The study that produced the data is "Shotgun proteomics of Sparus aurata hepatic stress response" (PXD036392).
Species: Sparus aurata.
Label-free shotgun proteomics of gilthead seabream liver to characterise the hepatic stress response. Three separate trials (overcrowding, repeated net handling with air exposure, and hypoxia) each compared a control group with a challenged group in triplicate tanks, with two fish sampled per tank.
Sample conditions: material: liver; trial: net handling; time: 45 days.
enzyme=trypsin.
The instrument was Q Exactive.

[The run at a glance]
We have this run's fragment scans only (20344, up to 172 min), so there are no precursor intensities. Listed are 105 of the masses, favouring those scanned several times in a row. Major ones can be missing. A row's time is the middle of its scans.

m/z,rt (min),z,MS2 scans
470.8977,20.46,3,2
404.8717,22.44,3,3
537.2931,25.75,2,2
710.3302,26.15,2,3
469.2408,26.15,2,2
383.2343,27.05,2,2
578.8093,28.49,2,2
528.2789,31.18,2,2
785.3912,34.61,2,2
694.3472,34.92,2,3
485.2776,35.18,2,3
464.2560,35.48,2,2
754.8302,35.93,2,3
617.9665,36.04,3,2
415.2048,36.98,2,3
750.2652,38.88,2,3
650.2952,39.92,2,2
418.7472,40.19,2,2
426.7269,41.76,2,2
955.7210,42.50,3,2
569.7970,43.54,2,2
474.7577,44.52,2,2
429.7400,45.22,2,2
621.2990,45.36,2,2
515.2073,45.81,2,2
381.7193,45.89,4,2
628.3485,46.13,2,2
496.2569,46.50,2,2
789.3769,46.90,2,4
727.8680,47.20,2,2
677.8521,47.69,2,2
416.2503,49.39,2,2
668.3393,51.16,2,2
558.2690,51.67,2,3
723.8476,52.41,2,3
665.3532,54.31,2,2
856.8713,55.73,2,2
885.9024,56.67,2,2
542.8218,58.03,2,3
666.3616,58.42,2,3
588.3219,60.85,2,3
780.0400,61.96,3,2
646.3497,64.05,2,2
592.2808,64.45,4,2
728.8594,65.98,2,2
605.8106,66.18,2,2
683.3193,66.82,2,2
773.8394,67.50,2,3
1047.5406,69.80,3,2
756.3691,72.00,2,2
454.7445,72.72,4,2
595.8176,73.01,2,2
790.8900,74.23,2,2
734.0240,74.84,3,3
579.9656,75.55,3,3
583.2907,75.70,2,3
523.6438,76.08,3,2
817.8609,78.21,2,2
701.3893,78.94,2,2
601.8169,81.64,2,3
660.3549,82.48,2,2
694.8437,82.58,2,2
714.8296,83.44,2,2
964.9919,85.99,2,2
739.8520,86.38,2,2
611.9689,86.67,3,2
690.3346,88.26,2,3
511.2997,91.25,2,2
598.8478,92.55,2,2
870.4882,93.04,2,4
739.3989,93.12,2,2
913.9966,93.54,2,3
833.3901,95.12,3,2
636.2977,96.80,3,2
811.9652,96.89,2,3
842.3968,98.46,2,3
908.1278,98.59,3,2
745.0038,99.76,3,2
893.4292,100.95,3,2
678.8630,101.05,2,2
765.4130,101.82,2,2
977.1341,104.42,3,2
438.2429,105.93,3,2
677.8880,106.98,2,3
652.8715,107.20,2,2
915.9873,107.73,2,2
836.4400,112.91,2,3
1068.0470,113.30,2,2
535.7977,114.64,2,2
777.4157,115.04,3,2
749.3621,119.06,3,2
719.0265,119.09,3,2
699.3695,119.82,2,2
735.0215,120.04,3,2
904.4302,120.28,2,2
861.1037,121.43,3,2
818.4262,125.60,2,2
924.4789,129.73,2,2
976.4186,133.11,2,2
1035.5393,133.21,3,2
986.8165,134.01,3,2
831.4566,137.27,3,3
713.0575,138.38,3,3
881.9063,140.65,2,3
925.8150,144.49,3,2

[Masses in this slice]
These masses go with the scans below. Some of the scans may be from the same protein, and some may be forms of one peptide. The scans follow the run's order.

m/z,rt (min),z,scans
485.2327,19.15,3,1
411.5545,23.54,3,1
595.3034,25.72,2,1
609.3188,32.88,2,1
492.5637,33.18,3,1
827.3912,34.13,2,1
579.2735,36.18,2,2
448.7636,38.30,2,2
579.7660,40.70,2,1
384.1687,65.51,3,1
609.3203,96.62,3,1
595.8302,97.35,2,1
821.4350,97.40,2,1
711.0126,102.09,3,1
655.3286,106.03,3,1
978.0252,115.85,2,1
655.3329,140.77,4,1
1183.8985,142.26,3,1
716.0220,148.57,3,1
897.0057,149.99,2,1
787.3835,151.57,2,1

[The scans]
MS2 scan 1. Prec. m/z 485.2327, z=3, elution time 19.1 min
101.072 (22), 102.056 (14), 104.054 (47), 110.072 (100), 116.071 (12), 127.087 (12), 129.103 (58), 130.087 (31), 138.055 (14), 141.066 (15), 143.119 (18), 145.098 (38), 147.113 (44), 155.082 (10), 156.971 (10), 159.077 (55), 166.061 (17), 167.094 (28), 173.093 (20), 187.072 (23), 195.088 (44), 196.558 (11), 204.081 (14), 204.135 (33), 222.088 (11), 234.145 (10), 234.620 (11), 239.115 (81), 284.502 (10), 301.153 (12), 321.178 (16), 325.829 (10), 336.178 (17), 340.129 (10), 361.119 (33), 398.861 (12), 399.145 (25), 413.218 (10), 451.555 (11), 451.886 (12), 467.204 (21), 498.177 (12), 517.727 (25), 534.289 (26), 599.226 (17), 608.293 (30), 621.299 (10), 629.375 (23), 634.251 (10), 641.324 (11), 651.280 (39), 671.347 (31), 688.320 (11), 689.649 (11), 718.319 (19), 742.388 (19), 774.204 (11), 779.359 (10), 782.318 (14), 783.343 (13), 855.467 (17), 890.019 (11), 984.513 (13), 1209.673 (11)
Identified fragments: 147.11 [y1], 234.15 [y2], 321.18 [y3], 534.29 [y5], 671.35 [y6], 336.18 [y6^2], 742.39 [y7], 855.47 [y8], 984.51 [y9], 608.29 [y11^2], 451.56 [y12^3], 239.12 [b2], 399.15 [b3], 599.23 [b5], 783.34 [b7], 517.73 [b9^2], 129.10 [y1-H2O], 130.09 [y1-NH3], 301.15 [int. NVS], 361.12 [int. C[+57.0215]AE], 498.18 [int. HC[+57.0215]AE], 102.06 [imm(E)], 110.07 [imm(H)], 451.89 [y12^3 13C]
Matches:
1) THC[+57.0215]AEIAHNVSSK | 0.99
Source protein: 60S ribosomal protein L32 (rpl32, A0A671Y5Y9)

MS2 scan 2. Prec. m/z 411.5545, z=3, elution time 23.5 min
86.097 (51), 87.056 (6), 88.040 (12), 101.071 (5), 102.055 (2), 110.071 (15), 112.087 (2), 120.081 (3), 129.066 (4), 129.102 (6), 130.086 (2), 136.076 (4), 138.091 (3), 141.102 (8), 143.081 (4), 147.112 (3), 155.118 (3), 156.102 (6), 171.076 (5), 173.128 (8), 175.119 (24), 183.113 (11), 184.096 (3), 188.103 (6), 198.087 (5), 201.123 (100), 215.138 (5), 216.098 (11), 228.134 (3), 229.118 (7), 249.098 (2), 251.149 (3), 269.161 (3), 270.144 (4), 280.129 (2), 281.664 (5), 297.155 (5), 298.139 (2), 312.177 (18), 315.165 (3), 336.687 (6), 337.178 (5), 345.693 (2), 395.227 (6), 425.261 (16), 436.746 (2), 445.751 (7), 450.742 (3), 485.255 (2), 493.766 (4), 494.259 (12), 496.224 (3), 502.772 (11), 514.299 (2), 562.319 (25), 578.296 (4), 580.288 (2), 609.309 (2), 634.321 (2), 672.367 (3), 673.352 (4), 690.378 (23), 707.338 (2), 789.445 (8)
Identified fragments: 175.12 [y1], 312.18 [y2], 425.26 [y3], 562.32 [y4], 281.66 [y4^2], 690.38 [y5], 345.69 [y5^2], 789.45 [y6], 395.23 [y6^2], 445.75 [y7^2], 502.77 [y8^2], 229.12 [b2], 673.35 [y5-NH3], 337.18 [y5-NH3^2], 436.75 [y7-H2O^2], 493.77 [y8-H2O^2], 494.26 [y8-NH3^2], 88.04 [a1], 201.12 [a2], 315.17 [a3], 188.10 [int. NT-CO], 198.09 [int. NT-H2O], 216.10 [int. NT], 228.13 [int. LN], 251.15 [int. HL], 86.10 [imm(L/I)], 87.06 [imm(N)], 101.07 [imm(Q)], 110.07 [imm(H)], 112.09 [imm(R-NH3)]
Matches:
1) DLNTVQHLHR | 0.99
Source protein: Spectrin beta chain (SPTBN2, A0A671YL93)

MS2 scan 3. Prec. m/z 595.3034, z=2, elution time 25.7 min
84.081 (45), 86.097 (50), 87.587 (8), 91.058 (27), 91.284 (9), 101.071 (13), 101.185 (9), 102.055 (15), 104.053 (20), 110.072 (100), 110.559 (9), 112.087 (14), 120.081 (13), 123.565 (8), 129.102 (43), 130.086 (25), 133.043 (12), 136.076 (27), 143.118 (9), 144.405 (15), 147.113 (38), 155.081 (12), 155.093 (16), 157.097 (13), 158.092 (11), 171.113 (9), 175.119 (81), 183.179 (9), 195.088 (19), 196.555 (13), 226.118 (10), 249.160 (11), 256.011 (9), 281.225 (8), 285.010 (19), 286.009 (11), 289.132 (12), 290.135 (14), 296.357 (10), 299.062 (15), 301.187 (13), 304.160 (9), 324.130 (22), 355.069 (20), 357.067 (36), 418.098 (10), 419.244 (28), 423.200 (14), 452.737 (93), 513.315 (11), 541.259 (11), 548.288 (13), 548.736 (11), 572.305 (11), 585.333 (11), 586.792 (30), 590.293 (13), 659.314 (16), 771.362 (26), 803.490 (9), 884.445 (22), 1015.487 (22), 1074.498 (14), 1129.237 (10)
Identified fragments: 175.12 [y1], 419.24 [y3], 548.29 [y4], 452.74 [y7^2], 157.10 [b2], 771.36 [b7], 884.45 [b8], 1015.49 [b9], 158.09 [y1-NH3], 289.13 [y2-NH3], 659.31 [y5-H2O], 129.10 [a2], 586.79 [precursor-NH3^2], 86.10 [imm(L/I)], 102.06 [imm(E)], 104.05 [imm(M)], 112.09 [imm(R-NH3)]
Matches:
1) VGEAREELMR | 0.98
Source protein: a variant or close relative of ADP-ribosylation factor (arf2b, A0A671Y375)

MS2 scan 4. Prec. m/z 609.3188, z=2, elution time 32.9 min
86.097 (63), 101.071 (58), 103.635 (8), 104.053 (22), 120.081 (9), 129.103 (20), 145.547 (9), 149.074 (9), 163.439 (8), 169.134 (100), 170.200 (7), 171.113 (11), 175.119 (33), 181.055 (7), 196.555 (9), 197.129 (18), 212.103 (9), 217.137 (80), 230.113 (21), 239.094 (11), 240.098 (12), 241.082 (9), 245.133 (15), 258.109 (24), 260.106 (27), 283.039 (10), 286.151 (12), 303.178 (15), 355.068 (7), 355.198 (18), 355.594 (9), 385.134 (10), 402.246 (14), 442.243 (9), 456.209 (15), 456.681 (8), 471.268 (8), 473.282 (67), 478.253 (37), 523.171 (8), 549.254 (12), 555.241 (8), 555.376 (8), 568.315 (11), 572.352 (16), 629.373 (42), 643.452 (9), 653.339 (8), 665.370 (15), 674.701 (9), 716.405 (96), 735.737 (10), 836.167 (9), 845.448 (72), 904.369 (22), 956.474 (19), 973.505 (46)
Identified fragments: 175.12 [y1], 303.18 [y2], 402.25 [y3], 473.28 [y4], 572.35 [y5], 629.37 [y6], 716.41 [y7], 845.45 [y8], 973.51 [y9], 245.13 [b2], 286.15 [y2-NH3], 956.47 [y9-NH3], 478.25 [y9-H2O^2], 217.14 [a2], 171.11 [int. VA], 230.11 [int. QE-CO], 240.10 [int. QE-H2O], 258.11 [int. QE], 260.11 [int. MQ], 86.10 [imm(L/I)], 101.07 [imm(Q)], 104.05 [imm(M)]
Matches:
1) LMQESGVAVQR | 0.99
Source protein: Succinate--CoA ligase [GDP-forming] subunit beta, mitochondrial (SUCLG2, A0A671V0Y0)

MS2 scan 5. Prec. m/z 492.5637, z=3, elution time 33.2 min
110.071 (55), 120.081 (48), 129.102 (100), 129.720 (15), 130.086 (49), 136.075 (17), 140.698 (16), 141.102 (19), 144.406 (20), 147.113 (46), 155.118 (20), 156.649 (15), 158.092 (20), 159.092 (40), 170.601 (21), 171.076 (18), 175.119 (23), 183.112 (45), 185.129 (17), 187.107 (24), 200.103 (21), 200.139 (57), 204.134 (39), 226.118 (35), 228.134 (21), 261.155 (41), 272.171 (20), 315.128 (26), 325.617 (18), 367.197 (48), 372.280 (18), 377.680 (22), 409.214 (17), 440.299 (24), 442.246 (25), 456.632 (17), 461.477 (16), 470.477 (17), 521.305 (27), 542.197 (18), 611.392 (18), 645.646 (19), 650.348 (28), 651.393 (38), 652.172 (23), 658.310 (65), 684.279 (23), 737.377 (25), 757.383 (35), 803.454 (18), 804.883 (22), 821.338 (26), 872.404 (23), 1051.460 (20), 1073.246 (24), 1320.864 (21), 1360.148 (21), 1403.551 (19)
Identified fragments: 147.11 [y1], 204.13 [y2], 367.20 [y3], 684.28 [y6], 821.34 [y7], 228.13 [b2], 129.10 [y1-H2O], 130.09 [y1-NH3], 187.11 [y2-NH3], 200.14 [a2], 315.13 [int. EGQ], 110.07 [imm(H)], 136.08 [imm(Y)]
Matches:
1) NLEGQLHSDDYGK | 0.99
Source protein: Spectrin beta chain (SPTBN2, A0A671YL93)

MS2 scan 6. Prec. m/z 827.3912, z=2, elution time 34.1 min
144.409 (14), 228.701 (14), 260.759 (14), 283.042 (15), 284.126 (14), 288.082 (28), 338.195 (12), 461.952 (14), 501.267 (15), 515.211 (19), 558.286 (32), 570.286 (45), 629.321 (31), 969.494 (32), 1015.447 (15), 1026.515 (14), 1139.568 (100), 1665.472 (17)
Identified fragments: nothing assigned
Matches: unidentified

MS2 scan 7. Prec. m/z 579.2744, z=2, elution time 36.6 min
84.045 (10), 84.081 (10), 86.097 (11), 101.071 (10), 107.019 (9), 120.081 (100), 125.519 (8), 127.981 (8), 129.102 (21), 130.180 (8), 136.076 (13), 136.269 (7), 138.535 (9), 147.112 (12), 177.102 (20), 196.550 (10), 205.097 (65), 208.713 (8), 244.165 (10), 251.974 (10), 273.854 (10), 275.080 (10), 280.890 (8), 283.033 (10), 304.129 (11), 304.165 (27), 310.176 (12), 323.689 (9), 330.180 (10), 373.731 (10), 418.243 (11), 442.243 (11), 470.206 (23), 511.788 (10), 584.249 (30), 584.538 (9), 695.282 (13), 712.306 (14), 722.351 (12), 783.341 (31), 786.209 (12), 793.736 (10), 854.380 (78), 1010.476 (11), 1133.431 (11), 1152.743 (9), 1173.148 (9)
Identified fragments: 147.11 [y1], 310.18 [y2], 470.21 [y3], 584.25 [y4], 712.31 [y5], 783.34 [y6], 854.38 [y7], 1010.48 [y9], 205.10 [b2], 304.17 [b3], 129.10 [y1-H2O], 695.28 [y5-NH3], 177.10 [a2], 275.08 [int. NC[+57.0215]], 84.05 [imm(Q-NH3)], 84.08 [imm(K-NH3)], 101.07 [imm(Q)], 120.08 [imm(F)], 136.08 [imm(Y)]
Matches:
1) FGVAAQNC[+57.0215]YK | 0.99
Source protein: Triosephosphate isomerase (TPI1, A0A671Y7U2)

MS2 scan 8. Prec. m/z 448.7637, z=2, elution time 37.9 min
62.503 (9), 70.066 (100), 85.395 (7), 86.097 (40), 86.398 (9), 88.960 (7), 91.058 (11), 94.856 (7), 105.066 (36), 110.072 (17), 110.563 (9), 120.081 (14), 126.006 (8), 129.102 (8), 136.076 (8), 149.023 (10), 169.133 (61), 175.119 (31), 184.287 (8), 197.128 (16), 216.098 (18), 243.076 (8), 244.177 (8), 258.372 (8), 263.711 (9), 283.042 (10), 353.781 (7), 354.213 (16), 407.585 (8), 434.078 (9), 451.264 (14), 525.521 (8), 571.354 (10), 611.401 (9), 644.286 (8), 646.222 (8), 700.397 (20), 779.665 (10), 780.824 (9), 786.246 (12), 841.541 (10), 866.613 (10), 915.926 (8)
Identified fragments: 175.12 [y1], 571.35 [y5], 700.40 [y6], 197.13 [b2], 354.21 [y3-NH3], 169.13 [a2], 70.07 [imm(P)], 86.10 [imm(L/I)]
Matches:
1) PVESLPVR | 0.80
Source protein: Peroxisomal membrane protein 2 (PXMP2, A0A671XCY6), if the peptide is right

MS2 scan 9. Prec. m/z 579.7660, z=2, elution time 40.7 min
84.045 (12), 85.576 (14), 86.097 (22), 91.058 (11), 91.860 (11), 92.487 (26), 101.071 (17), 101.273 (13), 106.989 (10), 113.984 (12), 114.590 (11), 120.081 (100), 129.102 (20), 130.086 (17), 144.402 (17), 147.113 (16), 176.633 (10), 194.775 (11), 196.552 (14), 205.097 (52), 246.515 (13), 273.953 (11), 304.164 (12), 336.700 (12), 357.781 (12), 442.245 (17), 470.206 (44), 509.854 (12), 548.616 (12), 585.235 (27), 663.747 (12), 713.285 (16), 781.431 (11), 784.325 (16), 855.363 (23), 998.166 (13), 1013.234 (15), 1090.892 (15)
Compared with scan 7, the neutral mass is about 0.98 Da heavier. Shared peaks include that scan's b2, b3, y1 and y3. Moved by the same mass: that scan's y4 to 585.24, y5 to 713.29, y6 to 784.33, y7 to 855.36.
Identified fragments: 147.11 [y1], 470.21 [y3], 585.24 [y4], 713.29 [y5], 784.33 [y6], 855.36 [y7], 205.10 [b2], 304.16 [b3], 129.10 [y1-H2O], 130.09 [y1-NH3], 84.05 [imm(Q-NH3)], 101.07 [imm(Q)], 120.08 [imm(F)]
Matches:
1) FGVAAQN[+0.9840]C[+57.0215]YK | 0.98
Source protein: Triosephosphate isomerase (TPI1, A0A671Y7U2)

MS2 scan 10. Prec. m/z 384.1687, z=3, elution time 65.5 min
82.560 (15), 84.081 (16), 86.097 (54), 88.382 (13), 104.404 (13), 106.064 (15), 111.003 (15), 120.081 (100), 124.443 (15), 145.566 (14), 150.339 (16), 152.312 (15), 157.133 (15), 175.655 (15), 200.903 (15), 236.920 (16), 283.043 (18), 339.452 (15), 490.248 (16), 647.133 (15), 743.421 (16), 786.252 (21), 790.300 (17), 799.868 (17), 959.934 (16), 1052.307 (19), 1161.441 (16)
Identified fragments: 790.30 [b8]
Matches:
1) TDGWTDGGWR | 0.60
Source protein: Myocyte enhancer factor 2d (MEF2D, A0A671VU74), if the peptide is right

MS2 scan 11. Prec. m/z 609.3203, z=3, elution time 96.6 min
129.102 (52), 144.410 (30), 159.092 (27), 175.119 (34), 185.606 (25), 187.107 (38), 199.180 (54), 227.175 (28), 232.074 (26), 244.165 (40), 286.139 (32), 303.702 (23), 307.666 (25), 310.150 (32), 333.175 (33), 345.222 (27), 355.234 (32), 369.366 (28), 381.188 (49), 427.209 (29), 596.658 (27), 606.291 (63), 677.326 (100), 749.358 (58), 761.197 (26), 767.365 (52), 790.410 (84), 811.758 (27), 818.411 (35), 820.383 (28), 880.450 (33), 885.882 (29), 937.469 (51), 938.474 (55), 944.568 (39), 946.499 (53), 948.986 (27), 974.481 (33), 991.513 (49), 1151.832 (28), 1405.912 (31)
Identified fragments: 333.18 [y3], 606.29 [y5], 677.33 [y6], 790.41 [y7], 946.50 [y9], 310.15 [b3], 381.19 [b4], 767.37 [b8], 880.45 [b9], 937.47 [b10], 129.10 [y1-H2O], 749.36 [b8-H2O], 938.47 [b10 13C]
Matches:
1) TAHALESGLGVIAC[+57.0215]IGEK | 0.99
Source protein: Triosephosphate isomerase (TPI1, A0A671Y7U2)

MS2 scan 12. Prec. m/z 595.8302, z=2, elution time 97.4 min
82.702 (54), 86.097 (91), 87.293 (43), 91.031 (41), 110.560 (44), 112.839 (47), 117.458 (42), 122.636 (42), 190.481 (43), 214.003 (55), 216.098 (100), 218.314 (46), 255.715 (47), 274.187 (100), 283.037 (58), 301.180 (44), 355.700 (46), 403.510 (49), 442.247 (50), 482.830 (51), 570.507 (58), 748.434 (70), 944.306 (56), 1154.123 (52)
Identified fragments: 274.19 [y2], 748.43 [y6], 216.10 [b2], 86.10 [imm(L/I)]
Matches:
1) SQNLFLVDVR | 0.90
Source protein: Thiosulfate sulfurtransferase like domain containing 1 (tstd1, A0A671WG43)

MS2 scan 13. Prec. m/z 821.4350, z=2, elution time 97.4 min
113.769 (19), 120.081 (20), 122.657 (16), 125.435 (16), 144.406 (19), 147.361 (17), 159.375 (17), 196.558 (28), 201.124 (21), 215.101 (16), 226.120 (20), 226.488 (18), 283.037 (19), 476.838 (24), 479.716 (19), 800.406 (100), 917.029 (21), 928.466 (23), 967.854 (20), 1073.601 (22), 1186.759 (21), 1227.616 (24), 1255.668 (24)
Identified fragments: 800.41 [y7], 928.47 [y8], 1227.62 [y11], 201.12 [b2]
Matches:
1) ISTLADLQPLASC[+57.0215]PR | 0.90
Source protein: Geranylgeranyl transferase type-2 subunit alpha (RABGGTA, A0A671TXI9)

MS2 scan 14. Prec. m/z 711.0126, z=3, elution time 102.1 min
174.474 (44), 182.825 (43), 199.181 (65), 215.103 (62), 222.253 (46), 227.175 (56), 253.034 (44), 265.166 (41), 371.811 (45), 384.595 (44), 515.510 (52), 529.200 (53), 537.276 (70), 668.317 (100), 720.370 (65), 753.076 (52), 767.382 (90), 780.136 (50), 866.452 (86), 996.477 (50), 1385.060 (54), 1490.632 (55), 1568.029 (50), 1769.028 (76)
Identified fragments: 720.37 [y12^2]
Matches:
1) C[+57.0215]ASPLYHHTGSSRRTC[+57.0215]LK | 0.25
2) AEDLPGLSDTSPDISSRSGAR | 0.25
Another sequence also explains some of the peaks.

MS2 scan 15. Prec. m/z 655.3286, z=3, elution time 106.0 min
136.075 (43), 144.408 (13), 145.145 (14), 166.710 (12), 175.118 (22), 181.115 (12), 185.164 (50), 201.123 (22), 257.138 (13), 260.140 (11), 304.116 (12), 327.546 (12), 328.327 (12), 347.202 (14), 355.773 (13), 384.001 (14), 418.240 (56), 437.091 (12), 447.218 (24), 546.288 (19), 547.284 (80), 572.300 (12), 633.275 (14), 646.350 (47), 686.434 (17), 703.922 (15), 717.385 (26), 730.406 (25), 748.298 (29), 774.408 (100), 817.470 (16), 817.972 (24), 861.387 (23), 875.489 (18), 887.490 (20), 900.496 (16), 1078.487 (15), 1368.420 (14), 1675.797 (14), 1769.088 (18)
Identified fragments: 175.12 [y1], 347.20 [y3], 418.24 [y4], 547.28 [y5], 646.35 [y6], 717.39 [y7], 774.41 [y8], 887.49 [y9], 185.16 [a2]
Matches:
1) LVSQDNFGTDLGAVEAATR | 0.90
Source protein: Spectrin beta chain (SPTBN2, A0A671YL93)

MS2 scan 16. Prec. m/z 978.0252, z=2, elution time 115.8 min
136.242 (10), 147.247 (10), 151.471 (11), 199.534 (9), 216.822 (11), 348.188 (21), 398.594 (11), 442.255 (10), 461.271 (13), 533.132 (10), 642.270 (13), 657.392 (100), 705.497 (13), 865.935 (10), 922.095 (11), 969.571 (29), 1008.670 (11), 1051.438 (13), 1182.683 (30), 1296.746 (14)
Identified fragments: 348.19 [y3], 461.27 [y4], 657.39 [y6], 969.57 [y9], 1182.68 [y11], 642.27 [b7-H2O]
Matches:
1) GTGDETVLNVAQIPVISNK | 0.90
Source protein: Macrophage stimulating 1 (MST1, A0A671W9Y9)

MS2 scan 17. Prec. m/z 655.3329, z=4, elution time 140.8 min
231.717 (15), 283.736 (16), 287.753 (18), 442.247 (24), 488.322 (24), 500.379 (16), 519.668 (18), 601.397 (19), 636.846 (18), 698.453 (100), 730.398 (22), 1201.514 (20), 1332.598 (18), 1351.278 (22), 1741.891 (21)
Identified fragments: 488.32 [y4], 601.40 [y5], 698.45 [y6]
Matches:
1) AAFSHDLSEFGLDGSSGELPLVTIR | 0.60
Source protein: Protein disulfide-isomerase (PDIA3, A0A671XUZ4), if the peptide is right

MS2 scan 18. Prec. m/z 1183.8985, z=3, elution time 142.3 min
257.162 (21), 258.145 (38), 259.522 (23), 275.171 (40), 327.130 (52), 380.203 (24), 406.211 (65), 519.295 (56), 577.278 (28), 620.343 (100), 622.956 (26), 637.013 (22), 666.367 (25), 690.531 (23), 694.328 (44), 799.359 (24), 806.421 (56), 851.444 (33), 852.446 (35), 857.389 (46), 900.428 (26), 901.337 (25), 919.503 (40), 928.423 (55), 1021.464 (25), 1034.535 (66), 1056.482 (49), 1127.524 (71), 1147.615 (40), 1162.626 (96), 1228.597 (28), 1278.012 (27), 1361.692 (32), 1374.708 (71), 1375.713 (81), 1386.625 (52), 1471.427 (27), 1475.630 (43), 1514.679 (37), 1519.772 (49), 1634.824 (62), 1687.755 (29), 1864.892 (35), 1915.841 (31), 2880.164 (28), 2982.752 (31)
Identified fragments: nothing assigned
Matches: unassigned

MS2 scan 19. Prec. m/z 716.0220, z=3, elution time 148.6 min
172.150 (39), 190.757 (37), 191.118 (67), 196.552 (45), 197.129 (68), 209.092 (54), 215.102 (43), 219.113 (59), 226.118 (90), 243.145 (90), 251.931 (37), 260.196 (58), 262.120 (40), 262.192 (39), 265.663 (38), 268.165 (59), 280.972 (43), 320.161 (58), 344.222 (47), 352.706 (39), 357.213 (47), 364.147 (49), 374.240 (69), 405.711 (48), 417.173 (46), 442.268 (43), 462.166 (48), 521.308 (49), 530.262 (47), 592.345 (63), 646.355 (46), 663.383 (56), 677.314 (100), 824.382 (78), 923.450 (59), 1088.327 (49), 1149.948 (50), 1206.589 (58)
Identified fragments: 260.20 [y2], 374.24 [y3], 521.31 [y4], 592.35 [y5], 663.38 [y6], 677.31 [b6], 824.38 [b7], 923.45 [b8], 357.21 [y3-NH3], 646.36 [y6-NH3], 1206.59 [y11-NH3], 197.13 [b2-H2O], 268.17 [b3-H2O], 320.16 [int. TAF], 462.17 [int. QSMD]
Matches:
1) ITAFEDFVQSMDVAAFNKI | 0.90
Source protein: Elongation factor 1-beta (EEF1B2, A0A671YXD7)

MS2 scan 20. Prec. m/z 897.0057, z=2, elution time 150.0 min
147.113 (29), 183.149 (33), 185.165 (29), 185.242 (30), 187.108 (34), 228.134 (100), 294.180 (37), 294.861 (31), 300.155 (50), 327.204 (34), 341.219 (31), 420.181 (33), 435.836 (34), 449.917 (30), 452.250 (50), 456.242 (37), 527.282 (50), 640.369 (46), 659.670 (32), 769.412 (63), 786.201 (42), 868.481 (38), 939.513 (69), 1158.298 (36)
Identified fragments: 187.11 [y2], 228.13 [b3], 327.20 [b4], 456.24 [b5], 769.41 [b8], 868.48 [b9], 939.51 [b10], 300.16 [int. EAV], 341.22 [int. AVAV]
Matches:
1) GGLVEIEAVAVLGPLTSAP | 0.90
Source protein: 2-iminobutanoate/2-iminopropanoate deaminase (RIDA, A0A671VBT4)

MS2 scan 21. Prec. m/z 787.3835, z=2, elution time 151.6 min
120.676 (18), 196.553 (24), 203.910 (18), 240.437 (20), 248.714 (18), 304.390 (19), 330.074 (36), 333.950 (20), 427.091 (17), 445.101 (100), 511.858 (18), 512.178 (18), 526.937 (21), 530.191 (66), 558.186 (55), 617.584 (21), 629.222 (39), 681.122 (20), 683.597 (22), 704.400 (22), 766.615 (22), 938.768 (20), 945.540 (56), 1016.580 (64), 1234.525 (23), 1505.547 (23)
Identified fragments: 704.40 [y6], 945.54 [y8], 1016.58 [y9], 330.07 [b3], 445.10 [b4], 558.19 [b5], 629.22 [b6], 427.09 [b4-H2O], 530.19 [a5]
Matches:
1) C[+39.9949]GEDIALQIVDMVK | 0.40
Source protein: D-3-phosphoglycerate dehydrogenase (PHGDH, A0A671YUI3), if the peptide is right

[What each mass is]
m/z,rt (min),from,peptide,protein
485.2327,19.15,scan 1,THC[+57.0215]AEIAHNVSSK,rpl32
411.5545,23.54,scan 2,DLNTVQHLHR,SPTBN2
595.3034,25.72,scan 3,VGEAREELMR,a variant or close relative of arf2b
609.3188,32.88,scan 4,LMQESGVAVQR,SUCLG2
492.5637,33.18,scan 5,NLEGQLHSDDYGK,SPTBN2
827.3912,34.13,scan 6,unassigned,-
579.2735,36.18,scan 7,FGVAAQNC[+57.0215]YK,TPI1
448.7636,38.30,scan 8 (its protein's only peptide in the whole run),PVESLPVR (uncertain),"PXMP2, if the peptide is right (rests on one peptide)"
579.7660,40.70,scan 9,FGVAAQN[+0.9840]C[+57.0215]YK,TPI1
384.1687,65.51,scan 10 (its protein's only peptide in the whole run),TDGWTDGGWR (uncertain),"MEF2D, if the peptide is right (rests on one peptide)"
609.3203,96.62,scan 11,TAHALESGLGVIAC[+57.0215]IGEK,TPI1
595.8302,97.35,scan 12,SQNLFLVDVR,tstd1
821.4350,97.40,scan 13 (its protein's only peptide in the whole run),ISTLADLQPLASC[+57.0215]PR,RABGGTA (rests on one peptide)
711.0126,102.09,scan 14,C[+57.0215]ASPLYHHTGSSRRTC[+57.0215]LK (only a guess),-
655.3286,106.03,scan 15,LVSQDNFGTDLGAVEAATR,SPTBN2
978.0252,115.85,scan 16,GTGDETVLNVAQIPVISNK,MST1
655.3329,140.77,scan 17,AAFSHDLSEFGLDGSSGELPLVTIR (uncertain),"PDIA3, if the peptide is right"
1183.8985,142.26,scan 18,unassigned,-
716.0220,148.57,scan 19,ITAFEDFVQSMDVAAFNKI,EEF1B2
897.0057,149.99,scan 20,GGLVEIEAVAVLGPLTSAP,RIDA
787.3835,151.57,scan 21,C[+39.9949]GEDIALQIVDMVK (only a guess),"PHGDH, if the peptide is right"

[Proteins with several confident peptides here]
- Scans 2, 5 and 15: 3 peptides of Spectrin beta chain (SPTBN2, A0A671YL93). These scans cover residues 430-448, 1384-1396 and 1820-1829 of its 2360 residues.
- Scans 7, 9 and 11: 2 peptides of Triosephosphate isomerase (TPI1, A0A671Y7U2). These scans cover residues 49-58 and 103-120 of its 238 residues.